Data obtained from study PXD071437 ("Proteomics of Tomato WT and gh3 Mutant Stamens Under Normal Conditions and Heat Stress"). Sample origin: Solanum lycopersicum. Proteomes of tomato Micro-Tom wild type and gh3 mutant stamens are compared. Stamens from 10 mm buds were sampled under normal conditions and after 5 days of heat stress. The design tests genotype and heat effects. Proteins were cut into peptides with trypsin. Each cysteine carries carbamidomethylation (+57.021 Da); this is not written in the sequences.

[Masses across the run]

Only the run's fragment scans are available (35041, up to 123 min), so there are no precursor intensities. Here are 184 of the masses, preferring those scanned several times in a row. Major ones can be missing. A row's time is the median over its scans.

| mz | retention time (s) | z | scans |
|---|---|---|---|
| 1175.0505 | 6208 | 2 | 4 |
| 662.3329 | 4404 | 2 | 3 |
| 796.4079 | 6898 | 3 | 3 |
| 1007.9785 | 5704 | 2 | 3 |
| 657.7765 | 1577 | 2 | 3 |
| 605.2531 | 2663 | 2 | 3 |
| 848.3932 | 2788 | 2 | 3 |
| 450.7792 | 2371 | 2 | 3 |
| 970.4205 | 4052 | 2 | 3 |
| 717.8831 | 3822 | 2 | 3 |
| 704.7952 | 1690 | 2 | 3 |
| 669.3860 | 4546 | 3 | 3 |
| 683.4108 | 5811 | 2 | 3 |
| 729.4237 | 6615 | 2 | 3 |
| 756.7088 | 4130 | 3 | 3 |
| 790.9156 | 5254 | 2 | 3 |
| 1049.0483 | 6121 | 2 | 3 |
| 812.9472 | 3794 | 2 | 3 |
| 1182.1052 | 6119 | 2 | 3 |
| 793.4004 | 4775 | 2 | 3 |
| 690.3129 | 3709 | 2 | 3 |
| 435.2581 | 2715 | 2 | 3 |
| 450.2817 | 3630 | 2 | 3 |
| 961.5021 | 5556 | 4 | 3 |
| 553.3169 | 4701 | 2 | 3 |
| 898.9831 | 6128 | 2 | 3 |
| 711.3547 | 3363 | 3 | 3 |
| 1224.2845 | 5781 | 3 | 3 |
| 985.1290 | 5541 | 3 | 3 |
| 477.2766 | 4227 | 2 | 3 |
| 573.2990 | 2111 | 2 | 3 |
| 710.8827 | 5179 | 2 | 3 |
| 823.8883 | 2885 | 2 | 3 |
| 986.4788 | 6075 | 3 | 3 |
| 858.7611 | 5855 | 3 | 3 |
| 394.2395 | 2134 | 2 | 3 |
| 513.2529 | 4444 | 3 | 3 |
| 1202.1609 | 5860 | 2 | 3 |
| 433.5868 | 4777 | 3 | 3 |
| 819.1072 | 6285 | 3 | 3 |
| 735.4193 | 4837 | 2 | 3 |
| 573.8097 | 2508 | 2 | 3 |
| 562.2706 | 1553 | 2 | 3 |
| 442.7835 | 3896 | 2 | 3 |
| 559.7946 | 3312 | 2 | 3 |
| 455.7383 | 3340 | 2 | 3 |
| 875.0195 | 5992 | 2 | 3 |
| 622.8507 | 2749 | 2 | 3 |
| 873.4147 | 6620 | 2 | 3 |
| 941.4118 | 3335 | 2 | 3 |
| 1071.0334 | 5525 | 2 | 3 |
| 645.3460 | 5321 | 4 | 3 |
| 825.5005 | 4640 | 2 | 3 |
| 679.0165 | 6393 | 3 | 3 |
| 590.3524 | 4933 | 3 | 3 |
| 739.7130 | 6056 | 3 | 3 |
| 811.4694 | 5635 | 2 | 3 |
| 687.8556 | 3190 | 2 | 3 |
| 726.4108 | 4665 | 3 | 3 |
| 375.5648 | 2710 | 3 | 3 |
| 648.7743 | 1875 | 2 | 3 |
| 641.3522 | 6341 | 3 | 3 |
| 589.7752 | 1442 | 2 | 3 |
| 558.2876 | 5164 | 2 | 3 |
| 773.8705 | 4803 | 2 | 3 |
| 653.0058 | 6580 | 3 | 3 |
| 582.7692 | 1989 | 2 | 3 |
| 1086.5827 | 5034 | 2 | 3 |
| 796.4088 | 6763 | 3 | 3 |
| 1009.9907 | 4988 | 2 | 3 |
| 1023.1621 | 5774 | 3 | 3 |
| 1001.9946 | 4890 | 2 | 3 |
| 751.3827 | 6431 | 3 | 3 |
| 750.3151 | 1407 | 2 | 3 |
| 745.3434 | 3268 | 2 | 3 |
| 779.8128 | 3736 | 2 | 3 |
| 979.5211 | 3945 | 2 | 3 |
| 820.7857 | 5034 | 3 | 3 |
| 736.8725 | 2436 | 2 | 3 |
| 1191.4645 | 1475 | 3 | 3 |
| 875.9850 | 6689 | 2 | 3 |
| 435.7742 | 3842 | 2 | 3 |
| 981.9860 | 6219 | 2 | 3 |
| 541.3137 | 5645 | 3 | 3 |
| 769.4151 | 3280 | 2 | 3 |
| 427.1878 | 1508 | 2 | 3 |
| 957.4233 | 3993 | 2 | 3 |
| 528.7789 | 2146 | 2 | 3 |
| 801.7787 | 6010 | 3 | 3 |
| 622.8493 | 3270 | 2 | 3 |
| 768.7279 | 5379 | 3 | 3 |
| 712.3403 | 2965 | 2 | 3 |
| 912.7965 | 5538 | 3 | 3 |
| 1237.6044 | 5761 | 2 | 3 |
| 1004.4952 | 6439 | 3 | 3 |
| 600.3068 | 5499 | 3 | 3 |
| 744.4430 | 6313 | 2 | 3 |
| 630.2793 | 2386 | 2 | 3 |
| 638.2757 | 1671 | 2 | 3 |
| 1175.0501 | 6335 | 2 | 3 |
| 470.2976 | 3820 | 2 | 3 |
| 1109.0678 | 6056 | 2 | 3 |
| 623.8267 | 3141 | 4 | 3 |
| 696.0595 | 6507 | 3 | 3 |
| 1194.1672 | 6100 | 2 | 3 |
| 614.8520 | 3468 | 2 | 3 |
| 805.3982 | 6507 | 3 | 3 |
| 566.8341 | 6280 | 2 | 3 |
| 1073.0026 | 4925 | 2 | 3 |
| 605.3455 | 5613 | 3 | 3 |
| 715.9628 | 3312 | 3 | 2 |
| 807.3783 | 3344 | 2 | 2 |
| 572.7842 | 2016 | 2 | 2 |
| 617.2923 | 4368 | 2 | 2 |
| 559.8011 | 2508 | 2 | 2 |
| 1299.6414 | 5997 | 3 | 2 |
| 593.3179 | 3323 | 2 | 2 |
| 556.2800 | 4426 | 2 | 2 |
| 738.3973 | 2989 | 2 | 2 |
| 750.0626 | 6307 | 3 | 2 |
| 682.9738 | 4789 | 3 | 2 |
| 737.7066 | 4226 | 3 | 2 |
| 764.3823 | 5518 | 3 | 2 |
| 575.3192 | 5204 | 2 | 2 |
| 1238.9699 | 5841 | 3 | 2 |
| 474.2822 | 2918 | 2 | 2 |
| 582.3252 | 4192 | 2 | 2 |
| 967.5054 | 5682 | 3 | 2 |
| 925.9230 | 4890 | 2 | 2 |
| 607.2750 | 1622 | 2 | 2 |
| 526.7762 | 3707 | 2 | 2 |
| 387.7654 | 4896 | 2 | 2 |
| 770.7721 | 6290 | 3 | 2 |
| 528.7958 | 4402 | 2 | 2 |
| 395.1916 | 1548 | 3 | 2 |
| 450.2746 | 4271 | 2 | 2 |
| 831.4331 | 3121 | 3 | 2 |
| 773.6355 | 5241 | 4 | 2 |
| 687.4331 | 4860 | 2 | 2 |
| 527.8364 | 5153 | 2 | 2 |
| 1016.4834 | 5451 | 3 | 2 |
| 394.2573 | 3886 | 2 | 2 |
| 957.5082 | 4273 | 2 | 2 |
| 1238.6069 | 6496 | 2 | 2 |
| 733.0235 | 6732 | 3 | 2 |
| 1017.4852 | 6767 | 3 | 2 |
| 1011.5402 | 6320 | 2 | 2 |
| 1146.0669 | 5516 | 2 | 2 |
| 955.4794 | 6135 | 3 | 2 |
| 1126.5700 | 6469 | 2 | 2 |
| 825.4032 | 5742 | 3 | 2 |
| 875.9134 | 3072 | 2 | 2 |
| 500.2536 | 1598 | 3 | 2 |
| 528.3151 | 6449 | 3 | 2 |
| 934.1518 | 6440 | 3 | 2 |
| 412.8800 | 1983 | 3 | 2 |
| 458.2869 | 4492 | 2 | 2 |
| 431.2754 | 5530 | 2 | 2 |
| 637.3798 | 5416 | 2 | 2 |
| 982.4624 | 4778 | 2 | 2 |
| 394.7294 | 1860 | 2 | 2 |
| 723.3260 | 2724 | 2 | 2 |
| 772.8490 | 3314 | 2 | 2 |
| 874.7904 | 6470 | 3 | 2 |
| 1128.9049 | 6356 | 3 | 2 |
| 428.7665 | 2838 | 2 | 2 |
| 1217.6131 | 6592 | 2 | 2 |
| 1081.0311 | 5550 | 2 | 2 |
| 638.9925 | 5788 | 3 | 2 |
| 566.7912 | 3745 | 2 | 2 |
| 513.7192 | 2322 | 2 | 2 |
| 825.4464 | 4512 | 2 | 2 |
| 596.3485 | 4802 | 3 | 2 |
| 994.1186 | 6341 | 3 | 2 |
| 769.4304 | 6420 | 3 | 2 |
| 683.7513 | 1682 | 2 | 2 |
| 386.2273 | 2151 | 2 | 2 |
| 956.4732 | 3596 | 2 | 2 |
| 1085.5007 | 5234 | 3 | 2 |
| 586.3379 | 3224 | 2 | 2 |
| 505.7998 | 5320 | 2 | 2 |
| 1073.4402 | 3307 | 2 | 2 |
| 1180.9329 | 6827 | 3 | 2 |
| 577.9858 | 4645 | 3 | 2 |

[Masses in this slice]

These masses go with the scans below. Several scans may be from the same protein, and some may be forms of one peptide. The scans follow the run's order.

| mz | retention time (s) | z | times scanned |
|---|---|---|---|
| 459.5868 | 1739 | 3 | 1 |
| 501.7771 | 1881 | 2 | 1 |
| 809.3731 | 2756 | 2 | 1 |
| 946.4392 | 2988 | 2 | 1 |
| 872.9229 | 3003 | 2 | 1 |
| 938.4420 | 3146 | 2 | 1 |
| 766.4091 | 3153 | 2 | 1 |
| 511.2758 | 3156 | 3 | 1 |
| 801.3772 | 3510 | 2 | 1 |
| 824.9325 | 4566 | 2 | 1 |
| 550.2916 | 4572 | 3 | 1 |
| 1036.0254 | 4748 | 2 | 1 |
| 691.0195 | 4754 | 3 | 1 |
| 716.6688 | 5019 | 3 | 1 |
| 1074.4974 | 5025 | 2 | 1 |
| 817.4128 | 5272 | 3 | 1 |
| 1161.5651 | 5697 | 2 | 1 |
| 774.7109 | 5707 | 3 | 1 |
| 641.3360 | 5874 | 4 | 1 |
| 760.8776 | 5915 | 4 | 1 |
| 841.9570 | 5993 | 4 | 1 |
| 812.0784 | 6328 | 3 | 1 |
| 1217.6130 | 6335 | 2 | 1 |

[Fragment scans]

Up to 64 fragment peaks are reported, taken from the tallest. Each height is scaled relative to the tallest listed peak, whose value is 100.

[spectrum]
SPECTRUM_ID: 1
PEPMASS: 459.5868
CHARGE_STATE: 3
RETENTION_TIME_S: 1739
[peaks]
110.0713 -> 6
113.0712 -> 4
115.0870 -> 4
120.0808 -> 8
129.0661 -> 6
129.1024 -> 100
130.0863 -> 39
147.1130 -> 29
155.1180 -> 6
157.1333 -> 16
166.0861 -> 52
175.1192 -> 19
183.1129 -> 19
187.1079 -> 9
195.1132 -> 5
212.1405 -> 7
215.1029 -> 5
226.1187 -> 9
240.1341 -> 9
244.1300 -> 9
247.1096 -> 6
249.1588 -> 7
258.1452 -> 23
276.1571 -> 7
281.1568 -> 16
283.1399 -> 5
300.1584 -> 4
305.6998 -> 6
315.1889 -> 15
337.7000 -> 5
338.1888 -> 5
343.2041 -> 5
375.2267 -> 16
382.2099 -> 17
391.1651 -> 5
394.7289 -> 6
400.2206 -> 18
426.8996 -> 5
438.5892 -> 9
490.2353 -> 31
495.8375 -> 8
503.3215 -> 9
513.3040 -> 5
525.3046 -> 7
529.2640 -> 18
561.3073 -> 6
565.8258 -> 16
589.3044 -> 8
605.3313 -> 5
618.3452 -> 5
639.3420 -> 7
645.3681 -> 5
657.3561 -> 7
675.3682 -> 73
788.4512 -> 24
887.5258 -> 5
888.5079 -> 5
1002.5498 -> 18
Peak annotations:
147.1130: y(1)
276.1571: y(2)
375.2267: y(3)
503.3215: y(4)
618.3452: y(5)
675.3682: y(6)
338.1888: y(6)²⁺
788.4512: y(7)
394.7289: y(7)²⁺
887.5258: y(8)
1002.5498: y(9)
565.8258: y(10)²⁺
639.3420: y(11)²⁺
247.1096: b(2)
490.2353: b(4)
589.3044: b(5)
129.1024: y(1)-H2O
130.0863: y(1)-NH3
258.1452: y(2)-H2O
657.3561: y(6)-H2O
183.1129: b(2)-CH4SO
525.3046: b(5)-CH4SO
561.3073: a(5)
187.1079: internal DV-CO
215.1029: internal DV
244.1300: internal KD
391.1651: internal M(ox)KD
400.2206: internal GDKV
Possible identities:
- VM(ox)KDVLGDKVEK - 99%

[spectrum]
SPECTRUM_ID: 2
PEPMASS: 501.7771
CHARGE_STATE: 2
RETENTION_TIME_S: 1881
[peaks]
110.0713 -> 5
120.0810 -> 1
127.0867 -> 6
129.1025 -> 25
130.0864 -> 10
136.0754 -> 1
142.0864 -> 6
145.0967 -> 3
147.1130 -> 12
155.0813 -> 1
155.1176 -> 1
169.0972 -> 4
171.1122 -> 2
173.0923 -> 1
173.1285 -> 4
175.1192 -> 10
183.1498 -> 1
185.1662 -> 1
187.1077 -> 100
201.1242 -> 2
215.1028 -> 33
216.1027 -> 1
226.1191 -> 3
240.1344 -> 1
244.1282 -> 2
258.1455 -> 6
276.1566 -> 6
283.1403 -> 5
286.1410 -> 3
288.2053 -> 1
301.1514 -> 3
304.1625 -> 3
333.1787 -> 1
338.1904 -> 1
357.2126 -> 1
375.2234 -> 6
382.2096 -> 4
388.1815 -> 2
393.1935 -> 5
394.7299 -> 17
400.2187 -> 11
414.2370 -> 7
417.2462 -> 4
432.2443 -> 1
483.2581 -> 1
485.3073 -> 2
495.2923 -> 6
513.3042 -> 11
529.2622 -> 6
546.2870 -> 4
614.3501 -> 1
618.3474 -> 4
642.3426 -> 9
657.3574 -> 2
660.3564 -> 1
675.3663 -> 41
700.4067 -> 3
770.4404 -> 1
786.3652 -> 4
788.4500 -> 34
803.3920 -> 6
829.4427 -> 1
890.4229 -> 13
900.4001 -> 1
Against scan 1, the neutral mass is about 374.20 Da lighter. The peaks in common include scan 1's y(1), y(2), y(3), y(5), y(6), y(6)²⁺, y(7) and y(7)²⁺. Moved by the same mass: that scan's b(5) to 215.1028 (b(2) here).
Peak annotations:
147.1130: y(1)
276.1566: y(2)
375.2234: y(3)
618.3474: y(5)
675.3663: y(6)
338.1904: y(6)²⁺
788.4500: y(7)
394.7299: y(7)²⁺
215.1028: b(2)
129.1025: y(1)-H2O
130.0864: y(1)-NH3
258.1455: y(2)-H2O
357.2126: y(3)-H2O
485.3073: y(4)-H2O
657.3574: y(6)-H2O
770.4404: y(7)-H2O
187.1077: a(2)
171.1122: internal LG
244.1282: internal DK
286.1410: internal LGD
301.1514: internal GDK
400.2187: internal GDKV
414.2370: internal LGDK
Possible identities:
- DVLGDKVEK - 99%
Likely interfering peptide: LSQEEIER (2+), giving y(1) 175.1192, b(2) 201.1242, y(2) 304.1625, y(3) 417.2462, y(4) 546.2870, y(6) 803.3920, y(7) 890.4229

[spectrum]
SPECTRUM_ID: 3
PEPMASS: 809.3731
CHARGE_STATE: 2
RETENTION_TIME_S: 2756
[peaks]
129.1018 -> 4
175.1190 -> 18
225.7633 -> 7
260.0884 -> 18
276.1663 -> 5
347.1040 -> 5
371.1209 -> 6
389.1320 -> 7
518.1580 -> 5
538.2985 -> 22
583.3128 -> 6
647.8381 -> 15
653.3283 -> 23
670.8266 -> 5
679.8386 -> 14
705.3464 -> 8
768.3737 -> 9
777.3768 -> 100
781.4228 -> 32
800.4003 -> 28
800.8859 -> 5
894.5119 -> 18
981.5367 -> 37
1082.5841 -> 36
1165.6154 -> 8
Peak annotations:
175.1190: y(1)
276.1663: y(2)
538.2985: y(4)
653.3283: y(5)
781.4228: y(6)
894.5119: y(7)
981.5367: y(8)
1082.5841: y(9)
679.8386: y(11)²⁺
260.0884: b(3)
389.1320: b(4)
647.8381: y(11)-CH4SO²⁺
670.8266: y(11)-H2O²⁺
371.1209: b(4)-H2O
518.1580: b(5)-H2O
777.3768: prec-CH4SO²⁺
Possible identities:
- SGDEM(ox)TSLKDYVTR - 99%

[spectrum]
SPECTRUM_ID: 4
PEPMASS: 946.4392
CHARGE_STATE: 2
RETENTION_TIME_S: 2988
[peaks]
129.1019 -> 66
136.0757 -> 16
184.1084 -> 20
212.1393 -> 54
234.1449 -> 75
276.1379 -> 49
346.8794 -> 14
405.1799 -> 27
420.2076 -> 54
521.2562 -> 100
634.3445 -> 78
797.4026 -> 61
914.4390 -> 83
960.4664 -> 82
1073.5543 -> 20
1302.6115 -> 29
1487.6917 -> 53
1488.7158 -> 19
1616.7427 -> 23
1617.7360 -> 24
Peak annotations:
234.1449: y(2)
420.2076: y(4)
521.2562: y(5)
634.3445: y(6)
797.4026: y(7)
960.4664: y(8)
1073.5543: y(9)
1302.6115: y(11)
1487.6917: y(13)
1616.7427: y(14)
276.1379: b(2)
405.1799: b(3)
129.1019: y(1)-H2O
212.1393: b(2)-CH4SO
914.4390: prec-CH4SO²⁺
136.0757: immonium Y
1617.7360: y(14) isotope
Possible identities:
- M(ox)KEGQNDIYYITGESK - 99%

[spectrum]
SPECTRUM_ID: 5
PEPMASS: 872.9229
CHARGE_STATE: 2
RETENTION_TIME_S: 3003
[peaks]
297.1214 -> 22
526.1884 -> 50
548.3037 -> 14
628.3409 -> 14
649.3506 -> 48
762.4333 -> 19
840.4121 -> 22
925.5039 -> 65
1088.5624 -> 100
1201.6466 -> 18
Peak annotations:
548.3037: y(5)
649.3506: y(6)
762.4333: y(7)
925.5039: y(8)
1088.5624: y(9)
1201.6466: y(10)
297.1214: b(3)-H2O
526.1884: b(5)-H2O
Possible identities:
- EGQNDIYYITGESKK - 90%

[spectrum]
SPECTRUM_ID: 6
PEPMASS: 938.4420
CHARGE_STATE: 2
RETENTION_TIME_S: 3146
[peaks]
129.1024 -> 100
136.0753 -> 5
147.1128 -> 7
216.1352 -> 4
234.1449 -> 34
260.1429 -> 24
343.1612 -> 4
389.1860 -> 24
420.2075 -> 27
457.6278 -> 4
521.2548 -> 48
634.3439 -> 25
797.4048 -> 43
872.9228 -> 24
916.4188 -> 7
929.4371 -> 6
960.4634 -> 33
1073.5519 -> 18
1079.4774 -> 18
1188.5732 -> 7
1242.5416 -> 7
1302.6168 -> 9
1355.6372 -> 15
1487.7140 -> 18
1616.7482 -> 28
Relative to scan 4, this peptide measures about 15.99 Da lighter. The peaks in common include that scan's y(5), y(6), y(7), y(8), y(9), y(11), y(13) and y(14). Shifted by that mass: scan 4's b(2) to 260.1429, b(3) to 389.1860.
Peak annotations:
147.1128: y(1)
234.1449: y(2)
420.2075: y(4)
521.2548: y(5)
634.3439: y(6)
797.4048: y(7)
960.4634: y(8)
1073.5519: y(9)
1188.5732: y(10)
1302.6168: y(11)
1487.7140: y(13)
1616.7482: y(14)
872.9228: y(15)²⁺
260.1429: b(2)
389.1860: b(3)
916.4188: b(8)
1079.4774: b(9)
1242.5416: b(10)
1355.6372: b(11)
129.1024: y(1)-H2O
216.1352: y(2)-H2O
929.4371: prec-H2O²⁺
343.1612: internal NDI
136.0753: immonium Y
Possible identities:
- MKEGQNDIYYITGESK - 99%

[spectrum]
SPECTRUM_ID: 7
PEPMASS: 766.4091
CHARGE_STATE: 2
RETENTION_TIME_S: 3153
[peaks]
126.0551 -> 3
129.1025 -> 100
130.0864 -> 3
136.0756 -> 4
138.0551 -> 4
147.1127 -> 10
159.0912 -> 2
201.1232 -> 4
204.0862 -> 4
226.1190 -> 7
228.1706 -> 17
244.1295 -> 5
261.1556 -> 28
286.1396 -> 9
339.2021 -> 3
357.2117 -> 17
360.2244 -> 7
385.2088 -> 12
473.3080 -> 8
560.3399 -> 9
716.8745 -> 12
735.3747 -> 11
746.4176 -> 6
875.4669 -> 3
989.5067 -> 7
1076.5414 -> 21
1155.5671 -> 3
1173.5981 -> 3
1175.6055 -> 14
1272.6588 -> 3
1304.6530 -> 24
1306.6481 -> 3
Peak annotations:
147.1127: y(1)
261.1556: y(2)
360.2244: y(3)
473.3080: y(4)
560.3399: y(5)
746.4176: y(6)
875.4669: y(7)
989.5067: y(8)
1076.5414: y(9)
1175.6055: y(10)
1304.6530: y(11)
716.8745: y(12)²⁺
228.1706: b(2)
357.2117: b(3)
129.1025: y(1)-H2O
130.0864: y(1)-NH3
244.1295: y(2)-NH3
339.2021: b(3)-H2O
1155.5671: b(10)-NH3
201.1232: internal SL
159.0912: immonium W
Possible identities:
- VKEVSNEWSLVNK - 99%

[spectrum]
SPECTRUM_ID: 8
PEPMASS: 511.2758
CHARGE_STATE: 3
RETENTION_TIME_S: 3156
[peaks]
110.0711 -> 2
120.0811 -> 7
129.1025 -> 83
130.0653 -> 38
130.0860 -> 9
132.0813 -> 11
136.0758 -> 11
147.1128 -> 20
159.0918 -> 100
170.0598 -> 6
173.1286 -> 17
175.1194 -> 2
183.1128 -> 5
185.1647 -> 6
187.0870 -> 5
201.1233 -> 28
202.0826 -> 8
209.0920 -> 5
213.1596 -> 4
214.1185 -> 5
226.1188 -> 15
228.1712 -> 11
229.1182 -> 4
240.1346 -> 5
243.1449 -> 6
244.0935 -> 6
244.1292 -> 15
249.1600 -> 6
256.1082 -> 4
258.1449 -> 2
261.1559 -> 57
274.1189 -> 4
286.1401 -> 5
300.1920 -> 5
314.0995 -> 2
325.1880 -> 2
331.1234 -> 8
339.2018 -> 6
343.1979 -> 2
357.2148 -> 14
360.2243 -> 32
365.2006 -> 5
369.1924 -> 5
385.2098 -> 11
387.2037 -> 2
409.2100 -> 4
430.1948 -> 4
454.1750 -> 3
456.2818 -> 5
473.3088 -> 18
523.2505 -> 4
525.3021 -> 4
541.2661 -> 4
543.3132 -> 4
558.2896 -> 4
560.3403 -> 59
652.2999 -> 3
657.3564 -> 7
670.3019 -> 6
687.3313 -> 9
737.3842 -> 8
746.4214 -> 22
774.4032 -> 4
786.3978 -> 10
The same neutral mass as scan 7, in a different charge state and at about the same time. The peaks in common include that scan's b(2), b(3), y(1), y(2), y(3), y(4), y(5) and y(6).
Peak annotations:
147.1128: y(1)
261.1559: y(2)
360.2243: y(3)
473.3088: y(4)
560.3403: y(5)
746.4214: y(6)
228.1712: b(2)
357.2148: b(3)
456.2818: b(4)
543.3132: b(5)
657.3564: b(6)
786.3978: b(7)
129.1025: y(1)-H2O
130.0860: y(1)-NH3
243.1449: y(2)-H2O
244.1292: y(2)-NH3
343.1979: y(3)-NH3
365.2006: y(6)-NH3²⁺
339.2018: b(3)-H2O
525.3021: b(5)-H2O
173.1286: internal SL-CO
183.1128: internal SL-H2O
185.1647: internal LV-CO
201.1233: internal SL
202.0826: internal SN
213.1596: internal LV
214.1185: internal VN
229.1182: internal EV
240.1346: internal KE-H2O
244.0935: internal NE
256.1082: internal WS-H2O
258.1449: internal KE
274.1189: internal WS
300.1920: internal SLV
331.1234: internal SNE
369.1924: internal WSL-H2O
387.2037: internal WSL
430.1948: internal EVSN
159.0918: immonium W
Possible identities:
- VKEVSNEWSLVNK - 99%

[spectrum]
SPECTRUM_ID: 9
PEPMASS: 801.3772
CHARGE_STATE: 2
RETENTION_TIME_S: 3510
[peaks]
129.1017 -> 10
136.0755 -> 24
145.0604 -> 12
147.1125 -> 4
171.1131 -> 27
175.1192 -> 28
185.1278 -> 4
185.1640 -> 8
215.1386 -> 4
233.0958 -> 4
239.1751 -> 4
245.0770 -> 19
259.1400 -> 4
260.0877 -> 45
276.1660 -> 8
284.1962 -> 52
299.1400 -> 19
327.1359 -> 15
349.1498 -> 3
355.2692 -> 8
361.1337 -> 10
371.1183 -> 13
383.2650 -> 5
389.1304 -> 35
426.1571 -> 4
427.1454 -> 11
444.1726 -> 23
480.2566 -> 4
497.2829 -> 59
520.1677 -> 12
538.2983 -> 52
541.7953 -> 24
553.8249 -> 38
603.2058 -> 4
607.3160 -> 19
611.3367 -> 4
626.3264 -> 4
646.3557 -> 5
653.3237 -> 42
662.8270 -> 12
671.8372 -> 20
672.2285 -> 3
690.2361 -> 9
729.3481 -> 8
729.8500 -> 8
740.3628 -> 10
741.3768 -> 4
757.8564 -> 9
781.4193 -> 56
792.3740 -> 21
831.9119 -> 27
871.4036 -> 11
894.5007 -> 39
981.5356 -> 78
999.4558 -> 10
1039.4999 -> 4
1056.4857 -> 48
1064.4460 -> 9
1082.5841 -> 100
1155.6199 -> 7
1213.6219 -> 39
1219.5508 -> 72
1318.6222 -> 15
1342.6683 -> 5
Compared with scan 3, the neutral mass is about 15.99 Da lighter. Shared peaks include that scan's y(1), y(2), y(4), y(5), y(6), y(7), y(8) and y(9). Shifted by that mass, divided by the ion's charge: scan 3's y(11)²⁺ to 671.8372.
Peak annotations:
175.1192: y(1)
276.1660: y(2)
538.2983: y(4)
653.3237: y(5)
781.4193: y(6)
894.5007: y(7)
981.5356: y(8)
1082.5841: y(9)
541.7953: y(9)²⁺
1213.6219: y(10)
607.3160: y(10)²⁺
1342.6683: y(11)
671.8372: y(11)²⁺
729.3481: y(12)²⁺
757.8564: y(13)²⁺
145.0604: b(2)
260.0877: b(3)
389.1304: b(4)
520.1677: b(5)
1064.4460: b(10)
259.1400: y(2)-NH3
662.8270: y(11)-H2O²⁺
371.1183: b(4)-H2O
603.2058: b(6)-H2O
690.2361: b(7)-H2O
361.1337: a(4)
792.3740: prec-H2O²⁺
233.0958: internal MT
245.0770: internal DE
136.0755: immonium Y
729.8500: y(12)²⁺ isotope
Possible identities:
- SGDEMTSLKDYVTR - 99%
Likely interfering peptide: VALVYGQMNEPPGAR (2+), giving b(2) 171.1131, b(3) 284.1962, b(4) 383.2650, y(5) 497.2829, y(6) 626.3264, y(7) 740.3628, y(8) 871.4036, y(10) 1056.4857, y(11) 1219.5508, y(12) 1318.6222

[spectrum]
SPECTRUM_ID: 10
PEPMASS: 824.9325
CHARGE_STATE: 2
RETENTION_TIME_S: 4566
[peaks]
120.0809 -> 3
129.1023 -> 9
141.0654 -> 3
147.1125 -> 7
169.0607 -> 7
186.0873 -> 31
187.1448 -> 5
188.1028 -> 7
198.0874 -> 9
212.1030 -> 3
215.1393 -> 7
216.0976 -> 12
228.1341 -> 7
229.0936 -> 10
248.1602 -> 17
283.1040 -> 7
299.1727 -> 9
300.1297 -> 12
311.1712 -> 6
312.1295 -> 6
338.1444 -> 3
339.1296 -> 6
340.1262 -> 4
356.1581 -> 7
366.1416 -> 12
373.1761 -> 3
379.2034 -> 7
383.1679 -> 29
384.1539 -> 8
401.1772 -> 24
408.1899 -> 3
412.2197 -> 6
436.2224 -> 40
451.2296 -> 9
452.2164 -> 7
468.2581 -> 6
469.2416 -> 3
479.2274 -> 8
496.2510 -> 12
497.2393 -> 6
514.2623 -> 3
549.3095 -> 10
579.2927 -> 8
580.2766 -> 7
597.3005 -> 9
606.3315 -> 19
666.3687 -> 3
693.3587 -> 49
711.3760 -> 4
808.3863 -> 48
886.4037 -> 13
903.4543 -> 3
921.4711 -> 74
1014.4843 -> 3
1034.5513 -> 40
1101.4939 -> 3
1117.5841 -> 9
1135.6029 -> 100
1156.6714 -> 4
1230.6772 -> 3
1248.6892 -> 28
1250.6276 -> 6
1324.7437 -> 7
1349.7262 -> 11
Peak annotations:
147.1125: y(1)
248.1602: y(2)
379.2034: y(3)
436.2224: y(4)
549.3095: y(5)
606.3315: y(6)
693.3587: y(7)
808.3863: y(8)
921.4711: y(9)
1034.5513: y(10)
1135.6029: y(11)
1248.6892: y(12)
1349.7262: y(13)
186.0873: b(2)
300.1297: b(3)
401.1772: b(4)
514.2623: b(5)
129.1023: y(1)-H2O
903.4543: y(9)-H2O
1117.5841: y(11)-H2O
1230.6772: y(12)-H2O
666.3687: y(13)-H2O²⁺
169.0607: b(2)-NH3
283.1040: b(3)-NH3
383.1679: b(4)-H2O
384.1539: b(4)-NH3
496.2510: b(5)-H2O
497.2393: b(5)-NH3
597.3005: b(6)-H2O
187.1448: internal TL-CO
188.1028: internal NT-CO
198.0874: internal NT-H2O
215.1393: internal TL
216.0976: internal NT
228.1341: internal GIG
229.0936: internal NN
Possible identities:
- ANNTLTIIDSGIGMTK - 99%

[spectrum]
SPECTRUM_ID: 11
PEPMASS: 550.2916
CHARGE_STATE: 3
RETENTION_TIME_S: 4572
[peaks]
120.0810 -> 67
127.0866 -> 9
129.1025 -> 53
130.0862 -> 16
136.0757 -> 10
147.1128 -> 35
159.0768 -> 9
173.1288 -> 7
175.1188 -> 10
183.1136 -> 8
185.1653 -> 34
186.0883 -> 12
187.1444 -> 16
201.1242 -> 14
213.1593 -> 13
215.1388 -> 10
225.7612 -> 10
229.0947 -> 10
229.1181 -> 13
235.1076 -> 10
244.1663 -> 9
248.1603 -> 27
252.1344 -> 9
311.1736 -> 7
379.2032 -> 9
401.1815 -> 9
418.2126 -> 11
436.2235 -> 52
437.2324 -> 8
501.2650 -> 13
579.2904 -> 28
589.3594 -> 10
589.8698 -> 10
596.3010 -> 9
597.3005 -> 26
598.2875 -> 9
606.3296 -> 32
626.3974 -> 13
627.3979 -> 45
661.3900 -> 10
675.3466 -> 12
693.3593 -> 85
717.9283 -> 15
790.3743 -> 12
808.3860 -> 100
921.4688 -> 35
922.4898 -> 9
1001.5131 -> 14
The same neutral mass as scan 10, in a different charge state and at about the same time. Recurring here: that scan's y(1), y(2), y(3), y(4), y(6), y(7), y(8) and y(9).
Peak annotations:
147.1128: y(1)
248.1603: y(2)
379.2032: y(3)
436.2235: y(4)
606.3296: y(6)
693.3593: y(7)
808.3860: y(8)
921.4688: y(9)
186.0883: b(2)
401.1815: b(4)
129.1025: y(1)-H2O
130.0862: y(1)-NH3
418.2126: y(4)-H2O
675.3466: y(7)-H2O
790.3743: y(8)-H2O
597.3005: b(6)-H2O
598.2875: b(6)-NH3
187.1444: internal TL-CO
201.1242: internal ID-CO
215.1388: internal TL
229.0947: internal NN
229.1181: internal ID
Possible identities:
- ANNTLTIIDSGIGMTK - 99%

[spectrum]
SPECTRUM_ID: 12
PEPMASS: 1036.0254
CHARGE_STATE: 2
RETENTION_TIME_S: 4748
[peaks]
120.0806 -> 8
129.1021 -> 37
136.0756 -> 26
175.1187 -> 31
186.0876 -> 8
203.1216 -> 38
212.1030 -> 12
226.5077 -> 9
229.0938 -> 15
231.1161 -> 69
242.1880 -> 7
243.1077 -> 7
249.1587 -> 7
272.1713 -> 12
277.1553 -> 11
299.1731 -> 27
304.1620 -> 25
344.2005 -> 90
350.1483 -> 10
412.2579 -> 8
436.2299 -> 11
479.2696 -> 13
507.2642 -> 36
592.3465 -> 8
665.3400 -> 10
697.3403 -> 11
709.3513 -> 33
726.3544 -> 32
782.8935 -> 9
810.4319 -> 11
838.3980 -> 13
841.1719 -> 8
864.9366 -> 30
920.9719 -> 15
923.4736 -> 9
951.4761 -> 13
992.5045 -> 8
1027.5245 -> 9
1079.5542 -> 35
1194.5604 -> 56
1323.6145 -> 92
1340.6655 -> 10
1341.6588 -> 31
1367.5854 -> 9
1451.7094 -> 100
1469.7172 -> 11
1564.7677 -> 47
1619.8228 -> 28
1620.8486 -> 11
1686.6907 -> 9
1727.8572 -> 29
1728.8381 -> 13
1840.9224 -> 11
Peak annotations:
175.1187: y(1)
304.1620: y(2)
709.3513: y(5)
838.3980: y(6)
951.4761: y(7)
1079.5542: y(8)
1194.5604: y(9)
1323.6145: y(10)
1451.7094: y(11)
726.3544: y(11)²⁺
1564.7677: y(12)
782.8935: y(12)²⁺
1727.8572: y(13)
1840.9224: y(14)
920.9719: y(14)²⁺
231.1161: b(2)
344.2005: b(3)
507.2642: b(4)
992.5045: b(8)
1620.8486: b(13)-H2O
203.1216: a(2)
479.2696: a(4)
1027.5245: prec-NH3²⁺
242.1880: internal LK
249.1587: internal LY-CO
277.1553: internal LY
136.0756: immonium Y
Possible identities:
- MVLYLKEDQLEYLEER - 99%

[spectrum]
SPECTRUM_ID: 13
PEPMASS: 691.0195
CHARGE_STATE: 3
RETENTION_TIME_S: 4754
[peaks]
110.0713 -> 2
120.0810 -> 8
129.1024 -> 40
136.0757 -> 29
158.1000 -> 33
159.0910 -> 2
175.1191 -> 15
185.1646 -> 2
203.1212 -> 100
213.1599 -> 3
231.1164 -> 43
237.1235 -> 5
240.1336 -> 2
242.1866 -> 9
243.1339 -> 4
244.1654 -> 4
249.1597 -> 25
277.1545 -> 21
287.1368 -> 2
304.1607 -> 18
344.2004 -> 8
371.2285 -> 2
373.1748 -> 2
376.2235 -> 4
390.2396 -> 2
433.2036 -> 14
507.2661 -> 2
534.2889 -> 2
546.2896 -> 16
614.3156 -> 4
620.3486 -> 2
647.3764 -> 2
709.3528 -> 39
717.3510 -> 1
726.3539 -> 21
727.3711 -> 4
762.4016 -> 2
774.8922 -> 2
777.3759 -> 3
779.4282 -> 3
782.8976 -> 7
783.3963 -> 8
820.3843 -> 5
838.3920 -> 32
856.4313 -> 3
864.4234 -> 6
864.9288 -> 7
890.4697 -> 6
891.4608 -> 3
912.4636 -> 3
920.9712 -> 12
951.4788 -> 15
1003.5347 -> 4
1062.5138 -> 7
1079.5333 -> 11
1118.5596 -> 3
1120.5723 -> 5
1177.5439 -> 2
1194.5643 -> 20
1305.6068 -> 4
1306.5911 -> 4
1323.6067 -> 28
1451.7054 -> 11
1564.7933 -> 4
The same neutral mass as scan 12, in a different charge state and at about the same time. Shared peaks include scan 12's y(8), y(9), y(10), y(11), y(11)²⁺, y(12), y(12)²⁺ and y(14)²⁺.
Peak annotations:
175.1191: y(1)
304.1607: y(2)
433.2036: y(3)
546.2896: y(4)
709.3528: y(5)
838.3920: y(6)
951.4788: y(7)
1079.5333: y(8)
1194.5643: y(9)
1323.6067: y(10)
1451.7054: y(11)
726.3539: y(11)²⁺
1564.7933: y(12)
782.8976: y(12)²⁺
864.4234: y(13)²⁺
920.9712: y(14)²⁺
614.3156: y(14)³⁺
231.1164: b(2)
344.2004: b(3)
507.2661: b(4)
620.3486: b(5)
1120.5723: b(9)
287.1368: y(2)-NH3
820.3843: y(6)-H2O
1062.5138: y(8)-NH3
1177.5439: y(9)-NH3
1305.6068: y(10)-H2O
1306.5911: y(10)-NH3
717.3510: y(11)-H2O²⁺
912.4636: y(14)-NH3²⁺
203.1212: a(2)
185.1646: internal VL-CO
213.1599: internal VL
242.1866: internal LK
243.1339: internal LE
249.1597: internal LY-CO
277.1545: internal LY
371.2285: internal LKE
373.1748: internal KED
376.2235: internal VLY
390.2396: internal LYL
534.2889: internal YLKE
136.0757: immonium Y
783.3963: y(12)²⁺ isotope
864.9288: y(13)²⁺ isotope
Possible identities:
- MVLYLKEDQLEYLEER - 99%

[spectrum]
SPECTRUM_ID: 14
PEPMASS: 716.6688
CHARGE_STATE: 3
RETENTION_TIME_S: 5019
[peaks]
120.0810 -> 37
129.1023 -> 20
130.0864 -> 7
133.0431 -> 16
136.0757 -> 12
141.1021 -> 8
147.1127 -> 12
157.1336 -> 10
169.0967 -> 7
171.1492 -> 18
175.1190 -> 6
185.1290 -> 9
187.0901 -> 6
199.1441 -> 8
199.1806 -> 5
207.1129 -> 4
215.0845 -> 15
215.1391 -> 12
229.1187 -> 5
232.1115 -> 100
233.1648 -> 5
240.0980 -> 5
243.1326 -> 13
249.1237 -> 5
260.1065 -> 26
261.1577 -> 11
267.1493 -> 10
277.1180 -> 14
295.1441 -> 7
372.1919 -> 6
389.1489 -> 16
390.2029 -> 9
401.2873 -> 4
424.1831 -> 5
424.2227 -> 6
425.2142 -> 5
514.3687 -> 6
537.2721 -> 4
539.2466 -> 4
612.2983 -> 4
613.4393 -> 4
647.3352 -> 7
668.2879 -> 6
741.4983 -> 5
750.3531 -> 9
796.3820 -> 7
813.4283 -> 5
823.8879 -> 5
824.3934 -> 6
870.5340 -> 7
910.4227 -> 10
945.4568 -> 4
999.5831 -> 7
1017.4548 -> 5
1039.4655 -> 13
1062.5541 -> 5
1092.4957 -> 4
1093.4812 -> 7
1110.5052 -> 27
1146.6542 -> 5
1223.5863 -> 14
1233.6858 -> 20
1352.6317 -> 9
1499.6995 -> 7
Peak annotations:
147.1127: y(1)
261.1577: y(2)
424.2227: y(3)
539.2466: y(4)
668.2879: y(5)
910.4227: y(7)
1039.4655: y(8)
1110.5052: y(9)
1223.5863: y(10)
612.2983: y(10)²⁺
1499.6995: y(12)
750.3531: y(12)²⁺
823.8879: y(13)²⁺
260.1065: b(2)
389.1489: b(3)
129.1023: y(1)-H2O
130.0864: y(1)-NH3
1092.4957: y(9)-H2O
1093.4812: y(9)-NH3
133.0431: a(1)
232.1115: a(2)
157.1336: internal IA-CO
185.1290: internal IA
215.1391: internal EL-CO
229.1187: internal VE
243.1326: internal EL
249.1237: internal FE-CO
267.1493: internal FF-CO
277.1180: internal FE
295.1441: internal FF
372.1919: internal ELF-H2O
390.2029: internal ELF
424.1831: internal FFE
537.2721: internal ELFF
120.0810: immonium F
136.0757: immonium Y
824.3934: y(13)²⁺ isotope
Possible identities:
- CVELFFEIAENKEDYNK - 99%

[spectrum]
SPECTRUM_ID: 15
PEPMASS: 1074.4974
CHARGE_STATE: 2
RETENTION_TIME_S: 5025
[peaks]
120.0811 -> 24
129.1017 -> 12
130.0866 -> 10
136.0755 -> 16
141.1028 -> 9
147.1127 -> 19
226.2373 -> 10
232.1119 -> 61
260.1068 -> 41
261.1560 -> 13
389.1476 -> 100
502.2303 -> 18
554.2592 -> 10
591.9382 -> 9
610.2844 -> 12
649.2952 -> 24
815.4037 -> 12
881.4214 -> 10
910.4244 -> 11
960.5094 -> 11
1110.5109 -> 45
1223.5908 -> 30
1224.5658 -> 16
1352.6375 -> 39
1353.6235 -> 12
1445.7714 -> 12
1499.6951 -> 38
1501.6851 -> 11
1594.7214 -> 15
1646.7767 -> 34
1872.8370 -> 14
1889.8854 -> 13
Same neutral mass as scan 14, in a different charge state and at about the same time. Shared peaks include that scan's b(2), b(3), y(1), y(2), y(7), y(9), y(10) and y(12).
Peak annotations:
147.1127: y(1)
261.1560: y(2)
910.4244: y(7)
1110.5109: y(9)
1223.5908: y(10)
1499.6951: y(12)
1646.7767: y(13)
260.1068: b(2)
389.1476: b(3)
502.2303: b(4)
649.2952: b(5)
1352.6375: b(11)
129.1017: y(1)-H2O
130.0866: y(1)-NH3
232.1119: a(2)
120.0811: immonium F
136.0755: immonium Y
Possible identities:
- CVELFFEIAENKEDYNK - 99%

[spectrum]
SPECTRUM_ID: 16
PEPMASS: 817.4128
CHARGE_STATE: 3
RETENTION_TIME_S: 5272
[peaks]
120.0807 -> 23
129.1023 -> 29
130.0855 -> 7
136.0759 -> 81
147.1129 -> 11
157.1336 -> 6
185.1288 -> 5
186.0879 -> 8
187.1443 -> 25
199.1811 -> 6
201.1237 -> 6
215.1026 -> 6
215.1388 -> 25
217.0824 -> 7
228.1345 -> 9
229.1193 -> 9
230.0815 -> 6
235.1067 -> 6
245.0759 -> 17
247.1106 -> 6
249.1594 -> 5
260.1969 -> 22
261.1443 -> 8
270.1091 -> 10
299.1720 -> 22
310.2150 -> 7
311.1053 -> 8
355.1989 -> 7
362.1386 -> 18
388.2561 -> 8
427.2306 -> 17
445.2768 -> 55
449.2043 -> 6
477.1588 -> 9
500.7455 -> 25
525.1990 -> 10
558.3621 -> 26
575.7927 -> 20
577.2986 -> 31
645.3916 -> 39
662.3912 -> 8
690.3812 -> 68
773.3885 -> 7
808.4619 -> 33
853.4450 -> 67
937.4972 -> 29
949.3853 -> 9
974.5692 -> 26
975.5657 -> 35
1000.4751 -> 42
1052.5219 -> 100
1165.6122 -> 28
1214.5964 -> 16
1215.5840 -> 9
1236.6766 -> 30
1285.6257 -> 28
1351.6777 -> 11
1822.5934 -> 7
Peak annotations:
147.1129: y(1)
260.1969: y(2)
388.2561: y(3)
445.2768: y(4)
558.3621: y(5)
645.3916: y(6)
808.4619: y(7)
937.4972: y(8)
1052.5219: y(9)
1165.6122: y(10)
1351.6777: y(12)
577.2986: b(5)
690.3812: b(6)
853.4450: b(7)
427.2306: b(7)²⁺
1000.4751: b(8)
500.7455: b(8)²⁺
1285.6257: b(11)
129.1023: y(1)-H2O
130.0855: y(1)-NH3
662.3912: a(6)
157.1336: internal AI-CO
185.1288: internal AI
186.0879: internal GQ
201.1237: internal SI
215.1026: internal VD
217.0824: internal DE-CO
229.1193: internal EV
245.0759: internal DE
247.1106: internal M(ox)V
299.1720: internal IGQ
311.1053: internal YM(ox)
362.1386: internal M(ox)VD
449.2043: internal GYEV
525.1990: internal YM(ox)VD
136.0759: immonium Y
Possible identities:
- KGYEVLYM(ox)VDAIDEYSIGQLK - 99%

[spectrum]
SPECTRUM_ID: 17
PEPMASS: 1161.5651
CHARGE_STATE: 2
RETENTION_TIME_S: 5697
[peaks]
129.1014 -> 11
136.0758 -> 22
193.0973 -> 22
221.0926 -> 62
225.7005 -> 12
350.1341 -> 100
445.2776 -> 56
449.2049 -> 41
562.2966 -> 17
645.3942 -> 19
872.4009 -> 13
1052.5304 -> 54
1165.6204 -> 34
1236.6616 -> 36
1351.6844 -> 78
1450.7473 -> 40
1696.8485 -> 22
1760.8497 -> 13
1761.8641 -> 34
Against scan 16, the neutral mass is about 128.10 Da lighter. Shared peaks include that scan's y(4), y(6), y(9), y(10) and y(12). Moved by the same mass: scan 16's b(5) to 449.2049 (b(4) here).
Peak annotations:
445.2776: y(4)
645.3942: y(6)
1052.5304: y(9)
1165.6204: y(10)
1236.6616: y(11)
1351.6844: y(12)
1450.7473: y(13)
1760.8497: y(15)
221.0926: b(2)
350.1341: b(3)
449.2049: b(4)
562.2966: b(5)
872.4009: b(7)
129.1014: y(1)-H2O
1696.8485: y(15)-CH4SO
193.0973: a(2)
136.0758: immonium Y
Possible identities:
- GYEVLYM(ox)VDAIDEYSIGQLK - 99%

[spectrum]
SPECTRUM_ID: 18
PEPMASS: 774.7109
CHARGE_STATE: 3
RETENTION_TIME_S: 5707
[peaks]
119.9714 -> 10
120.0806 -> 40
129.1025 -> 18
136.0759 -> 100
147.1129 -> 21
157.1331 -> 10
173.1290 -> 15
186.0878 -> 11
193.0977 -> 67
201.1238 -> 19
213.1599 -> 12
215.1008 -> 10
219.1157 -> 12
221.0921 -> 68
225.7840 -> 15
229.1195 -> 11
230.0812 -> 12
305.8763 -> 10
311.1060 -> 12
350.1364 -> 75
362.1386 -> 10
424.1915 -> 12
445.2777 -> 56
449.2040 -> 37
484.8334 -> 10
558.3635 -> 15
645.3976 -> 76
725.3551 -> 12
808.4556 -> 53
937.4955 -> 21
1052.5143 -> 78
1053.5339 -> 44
Same neutral mass as scan 17, at another charge and at about the same time. Recurring here: scan 17's b(2), b(3), b(4), y(4), y(6) and y(9).
Peak annotations:
147.1129: y(1)
445.2777: y(4)
558.3635: y(5)
645.3976: y(6)
808.4556: y(7)
937.4955: y(8)
1052.5143: y(9)
221.0921: b(2)
350.1364: b(3)
449.2040: b(4)
725.3551: b(6)
129.1025: y(1)-H2O
193.0977: a(2)
173.1290: internal SI-CO
186.0878: internal GQ
201.1238: internal SI
213.1599: internal VL
215.1008: internal VD
229.1195: internal EV
311.1060: internal YM(ox)
362.1386: internal M(ox)VD
424.1915: internal LYM(ox)
136.0759: immonium Y
Possible identities:
- GYEVLYM(ox)VDAIDEYSIGQLK - 99%

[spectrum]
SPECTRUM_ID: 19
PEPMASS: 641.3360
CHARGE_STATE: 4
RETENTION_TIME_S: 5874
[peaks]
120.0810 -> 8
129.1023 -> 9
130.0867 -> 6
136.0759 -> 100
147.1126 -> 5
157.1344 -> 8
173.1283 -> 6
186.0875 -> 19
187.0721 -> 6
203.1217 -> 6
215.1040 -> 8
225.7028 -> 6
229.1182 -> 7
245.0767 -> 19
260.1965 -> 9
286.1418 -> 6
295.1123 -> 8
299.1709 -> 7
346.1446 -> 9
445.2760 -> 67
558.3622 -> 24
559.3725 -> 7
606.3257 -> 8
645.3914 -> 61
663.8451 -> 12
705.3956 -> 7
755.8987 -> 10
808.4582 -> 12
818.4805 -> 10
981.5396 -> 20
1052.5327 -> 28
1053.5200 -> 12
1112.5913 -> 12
Compared with scan 16, this peptide measures about 112.10 Da heavier. Shared peaks include scan 16's y(1), y(2), y(4), y(5), y(6), y(7) and y(9). Moved by the same mass: that scan's b(8) to 1112.5913 (b(9) here).
Peak annotations:
147.1126: y(1)
260.1965: y(2)
445.2760: y(4)
558.3622: y(5)
645.3914: y(6)
808.4582: y(7)
1052.5327: y(9)
129.1023: b(2)²⁺
606.3257: b(5)
705.3956: b(6)
818.4805: b(7)
981.5396: b(8)
1112.5913: b(9)
663.8451: b(11)²⁺
755.8987: b(13)²⁺
130.0867: y(1)-NH3
186.0875: internal GQ
187.0721: internal DA
215.1040: internal VD
229.1182: internal EV
245.0767: internal DE
286.1418: internal VDA
295.1123: internal YM
299.1709: internal IGQ
346.1446: internal MVD
136.0759: immonium Y
Possible identities:
- KKGYEVLYMVDAIDEYSIGQLK - 99%

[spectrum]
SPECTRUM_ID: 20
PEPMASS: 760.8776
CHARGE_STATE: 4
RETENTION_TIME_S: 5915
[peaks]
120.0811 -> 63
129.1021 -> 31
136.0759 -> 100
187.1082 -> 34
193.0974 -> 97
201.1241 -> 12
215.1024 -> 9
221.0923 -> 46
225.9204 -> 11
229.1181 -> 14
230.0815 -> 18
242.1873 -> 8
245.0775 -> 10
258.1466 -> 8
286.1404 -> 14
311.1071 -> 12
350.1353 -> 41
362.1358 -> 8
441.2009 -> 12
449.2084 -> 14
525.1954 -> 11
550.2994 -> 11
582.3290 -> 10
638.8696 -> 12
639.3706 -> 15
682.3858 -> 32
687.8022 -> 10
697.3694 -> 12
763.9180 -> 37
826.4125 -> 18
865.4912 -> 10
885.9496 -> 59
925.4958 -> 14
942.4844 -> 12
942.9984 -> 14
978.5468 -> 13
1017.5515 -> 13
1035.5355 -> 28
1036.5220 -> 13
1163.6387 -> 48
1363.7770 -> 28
Compared with scan 17, the neutral mass is about 718.37 Da heavier. Shared peaks include that scan's b(2), b(3) and b(4). Shifted by that mass: scan 17's y(4) to 1163.6387 (y(10) here), y(6) to 1363.7770 (y(12) here).
Peak annotations:
865.4912: y(7)
978.5468: y(8)
1163.6387: y(10)
582.3290: y(10)²⁺
638.8696: y(11)²⁺
1363.7770: y(12)
682.3858: y(12)²⁺
763.9180: y(13)²⁺
885.9496: y(15)²⁺
942.4844: y(16)²⁺
1035.5355: y(18)²⁺
221.0923: b(2)
350.1353: b(3)
449.2084: b(4)
129.1021: y(1)-H2O
193.0974: a(2)
187.1082: internal VD-CO
201.1241: internal SI
215.1024: internal VD
229.1181: internal EV
242.1873: internal LK
245.0775: internal DE
258.1466: internal KE
286.1404: internal VDA
311.1071: internal YM(ox)
120.0811: immonium F
136.0759: immonium Y
639.3706: y(11)²⁺ isotope
Possible identities:
- GYEVLYM(ox)VDAIDEYSIGQLKEFEGKK - 90%

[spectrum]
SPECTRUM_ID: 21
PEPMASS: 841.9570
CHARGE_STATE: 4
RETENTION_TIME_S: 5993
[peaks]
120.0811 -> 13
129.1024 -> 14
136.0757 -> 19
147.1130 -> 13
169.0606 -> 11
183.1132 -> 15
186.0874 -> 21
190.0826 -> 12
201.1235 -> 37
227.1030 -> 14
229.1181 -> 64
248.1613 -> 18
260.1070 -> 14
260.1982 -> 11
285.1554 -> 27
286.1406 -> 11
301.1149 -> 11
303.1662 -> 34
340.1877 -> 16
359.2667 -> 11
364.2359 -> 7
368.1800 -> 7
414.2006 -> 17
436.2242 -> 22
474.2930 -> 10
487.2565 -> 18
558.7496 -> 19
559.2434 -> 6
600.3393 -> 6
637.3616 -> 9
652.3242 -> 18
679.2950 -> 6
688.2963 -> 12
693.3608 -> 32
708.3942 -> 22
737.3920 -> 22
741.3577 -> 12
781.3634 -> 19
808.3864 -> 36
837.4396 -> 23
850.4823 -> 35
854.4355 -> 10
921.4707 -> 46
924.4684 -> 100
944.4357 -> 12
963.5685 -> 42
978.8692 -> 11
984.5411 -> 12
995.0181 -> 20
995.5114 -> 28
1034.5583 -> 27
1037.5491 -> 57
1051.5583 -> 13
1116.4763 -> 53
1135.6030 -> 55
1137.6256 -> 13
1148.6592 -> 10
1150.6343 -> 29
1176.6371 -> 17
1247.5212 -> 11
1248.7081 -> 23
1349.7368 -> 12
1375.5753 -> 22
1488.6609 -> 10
Relative to scan 11, this peptide measures about 1715.95 Da heavier. The peaks in common include that scan's y(1), y(2), y(4), y(7), y(8) and y(9).
Peak annotations:
147.1130: y(1)
248.1613: y(2)
436.2242: y(4)
693.3608: y(7)
808.3864: y(8)
921.4707: y(9)
1034.5583: y(10)
1135.6030: y(11)
1349.7368: y(13)
995.0181: y(19)²⁺
1051.5583: y(20)²⁺
1176.6371: y(22)²⁺
984.5411: y(27)³⁺
229.1181: b(2)
286.1406: b(3)
414.2006: b(4)
129.1024: y(1)-H2O
995.5114: b(9)-H2O
201.1235: a(2)
837.4396: prec-H2O⁴⁺
301.1149: internal DGQ
340.1877: internal PEL
364.2359: internal IHI
487.2565: internal PELF
600.3393: internal PELFI
120.0811: immonium F
Possible identities:
- LDGQPELFIHIIPDKANNTLTIIDSGIGMTK - 90%
Likely interfering peptide: MVHNGIEYGDMQLISEAYDVLK (3+), giving y(2) 260.1982, y(3) 359.2667, y(4) 474.2930, b(6) 652.3242, y(6) 708.3942, b(7) 781.3634, y(8) 924.4684, b(8) 944.4357, y(9) 1037.5491, b(10) 1116.4763, y(10) 1150.6343, b(11) 1247.5212, b(12) 1375.5753, b(13) 1488.6609

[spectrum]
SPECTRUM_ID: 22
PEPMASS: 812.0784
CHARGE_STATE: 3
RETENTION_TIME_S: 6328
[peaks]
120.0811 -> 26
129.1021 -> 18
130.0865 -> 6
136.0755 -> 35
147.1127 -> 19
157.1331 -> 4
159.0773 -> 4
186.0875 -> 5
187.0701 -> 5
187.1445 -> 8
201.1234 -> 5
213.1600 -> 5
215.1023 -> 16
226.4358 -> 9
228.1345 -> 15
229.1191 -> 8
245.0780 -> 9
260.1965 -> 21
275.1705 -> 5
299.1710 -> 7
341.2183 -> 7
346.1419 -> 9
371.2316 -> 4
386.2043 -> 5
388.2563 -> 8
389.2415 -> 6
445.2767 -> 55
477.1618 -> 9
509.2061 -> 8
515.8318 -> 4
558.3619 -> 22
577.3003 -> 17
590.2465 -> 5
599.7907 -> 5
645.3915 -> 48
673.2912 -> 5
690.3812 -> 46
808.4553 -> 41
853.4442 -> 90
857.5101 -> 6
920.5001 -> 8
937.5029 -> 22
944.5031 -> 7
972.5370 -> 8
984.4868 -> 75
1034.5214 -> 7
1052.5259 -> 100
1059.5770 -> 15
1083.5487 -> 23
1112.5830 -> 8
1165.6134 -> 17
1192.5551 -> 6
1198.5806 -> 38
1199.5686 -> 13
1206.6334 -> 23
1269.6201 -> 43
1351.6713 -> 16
Relative to scan 16, the neutral mass is about 16.00 Da lighter. Shared peaks include that scan's y(4), y(5), y(6), y(7), y(8), y(9), y(10) and y(12). Shifted by that mass: scan 16's b(8) to 984.4868, b(11) to 1269.6201.
Peak annotations:
147.1127: y(1)
260.1965: y(2)
388.2563: y(3)
445.2767: y(4)
558.3619: y(5)
645.3915: y(6)
808.4553: y(7)
937.5029: y(8)
1052.5259: y(9)
1165.6134: y(10)
1351.6713: y(12)
577.3003: b(5)
690.3812: b(6)
853.4442: b(7)
984.4868: b(8)
1083.5487: b(9)
1198.5806: b(10)
599.7907: b(10)²⁺
1269.6201: b(11)
129.1021: y(1)-H2O
130.0865: y(1)-NH3
371.2316: y(3)-NH3
1034.5214: y(9)-H2O
159.0773: internal DA-CO
186.0875: internal GQ
187.0701: internal DA
201.1234: internal SI
213.1600: internal VL
215.1023: internal VD
229.1191: internal EV
245.0780: internal DE
299.1710: internal IGQ
346.1419: internal MVD
386.2043: internal SIGQ
509.2061: internal YMVD
136.0755: immonium Y
Possible identities:
- KGYEVLYMVDAIDEYSIGQLK - 99%

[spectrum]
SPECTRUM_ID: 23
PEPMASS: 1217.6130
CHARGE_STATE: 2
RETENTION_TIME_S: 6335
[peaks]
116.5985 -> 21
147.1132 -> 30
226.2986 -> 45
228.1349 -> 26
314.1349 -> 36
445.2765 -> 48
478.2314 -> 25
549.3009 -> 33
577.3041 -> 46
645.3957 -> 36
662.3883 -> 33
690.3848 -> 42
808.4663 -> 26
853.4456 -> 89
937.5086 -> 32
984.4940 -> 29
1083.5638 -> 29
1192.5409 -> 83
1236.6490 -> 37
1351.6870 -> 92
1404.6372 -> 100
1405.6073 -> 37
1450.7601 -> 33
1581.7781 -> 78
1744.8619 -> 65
Same neutral mass as scan 22, at another charge and at about the same time. The peaks in common include scan 22's b(8), b(9), y(1), y(4), y(6), y(7), y(8) and y(12).
Peak annotations:
147.1132: y(1)
445.2765: y(4)
645.3957: y(6)
808.4663: y(7)
937.5086: y(8)
1236.6490: y(11)
1351.6870: y(12)
1450.7601: y(13)
1581.7781: y(14)
1744.8619: y(15)
478.2314: b(4)
577.3041: b(5)
690.3848: b(6)
853.4456: b(7)
984.4940: b(8)
1083.5638: b(9)
662.3883: a(6)
Possible identities:
- KGYEVLYMVDAIDEYSIGQLK - 99%

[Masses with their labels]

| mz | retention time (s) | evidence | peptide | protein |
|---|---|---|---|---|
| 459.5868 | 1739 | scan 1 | VM(ox)KDVLGDKVEK | HSC80 |
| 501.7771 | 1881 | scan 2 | DVLGDKVEK | HSC80 |
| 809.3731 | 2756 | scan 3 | SGDEM(ox)TSLKDYVTR | HSC80 |
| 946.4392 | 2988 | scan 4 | M(ox)KEGQNDIYYITGESK | HSC80 |
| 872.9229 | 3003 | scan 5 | EGQNDIYYITGESKK | HSC80 |
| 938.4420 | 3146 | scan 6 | MKEGQNDIYYITGESK | HSC80 |
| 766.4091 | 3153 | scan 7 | VKEVSNEWSLVNK | HSC80 |
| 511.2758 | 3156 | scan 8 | VKEVSNEWSLVNK | HSC80 |
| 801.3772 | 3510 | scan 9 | SGDEMTSLKDYVTR | HSC80 |
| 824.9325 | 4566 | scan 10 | ANNTLTIIDSGIGMTK | HSC80 |
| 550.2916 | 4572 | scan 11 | ANNTLTIIDSGIGMTK | HSC80 |
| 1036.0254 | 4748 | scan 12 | MVLYLKEDQLEYLEER | HSC80 |
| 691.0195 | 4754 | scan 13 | MVLYLKEDQLEYLEER | HSC80 |
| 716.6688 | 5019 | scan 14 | CVELFFEIAENKEDYNK | HSC80 |
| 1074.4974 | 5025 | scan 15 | CVELFFEIAENKEDYNK | HSC80 |
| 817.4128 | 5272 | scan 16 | KGYEVLYM(ox)VDAIDEYSIGQLK | HSC80 |
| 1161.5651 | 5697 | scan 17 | GYEVLYM(ox)VDAIDEYSIGQLK | HSC80 |
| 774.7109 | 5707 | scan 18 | GYEVLYM(ox)VDAIDEYSIGQLK | HSC80 |
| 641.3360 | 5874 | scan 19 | KKGYEVLYMVDAIDEYSIGQLK | HSC80 |
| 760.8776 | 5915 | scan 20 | GYEVLYM(ox)VDAIDEYSIGQLKEFEGKK | HSC80 |
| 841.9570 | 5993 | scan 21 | LDGQPELFIHIIPDKANNTLTIIDSGIGMTK | HSC80 |
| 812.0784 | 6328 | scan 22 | KGYEVLYMVDAIDEYSIGQLK | HSC80 |
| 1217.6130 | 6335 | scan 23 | KGYEVLYMVDAIDEYSIGQLK | HSC80 |

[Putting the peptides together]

- Scans 1, 2, 3, 4, 5, 6, 7, 8, 9, 10, 11, 12, 13, 14, 15, 16, 17, 18, 19, 20, 21, 22 and 23: 14 peptides of Heat shock cognate protein 80 (HSC80, P36181). These scans cover residues 57-87, 174-189, 251-263, 391-407, 441-471, 484-511 and 545-556 of its 699 residues.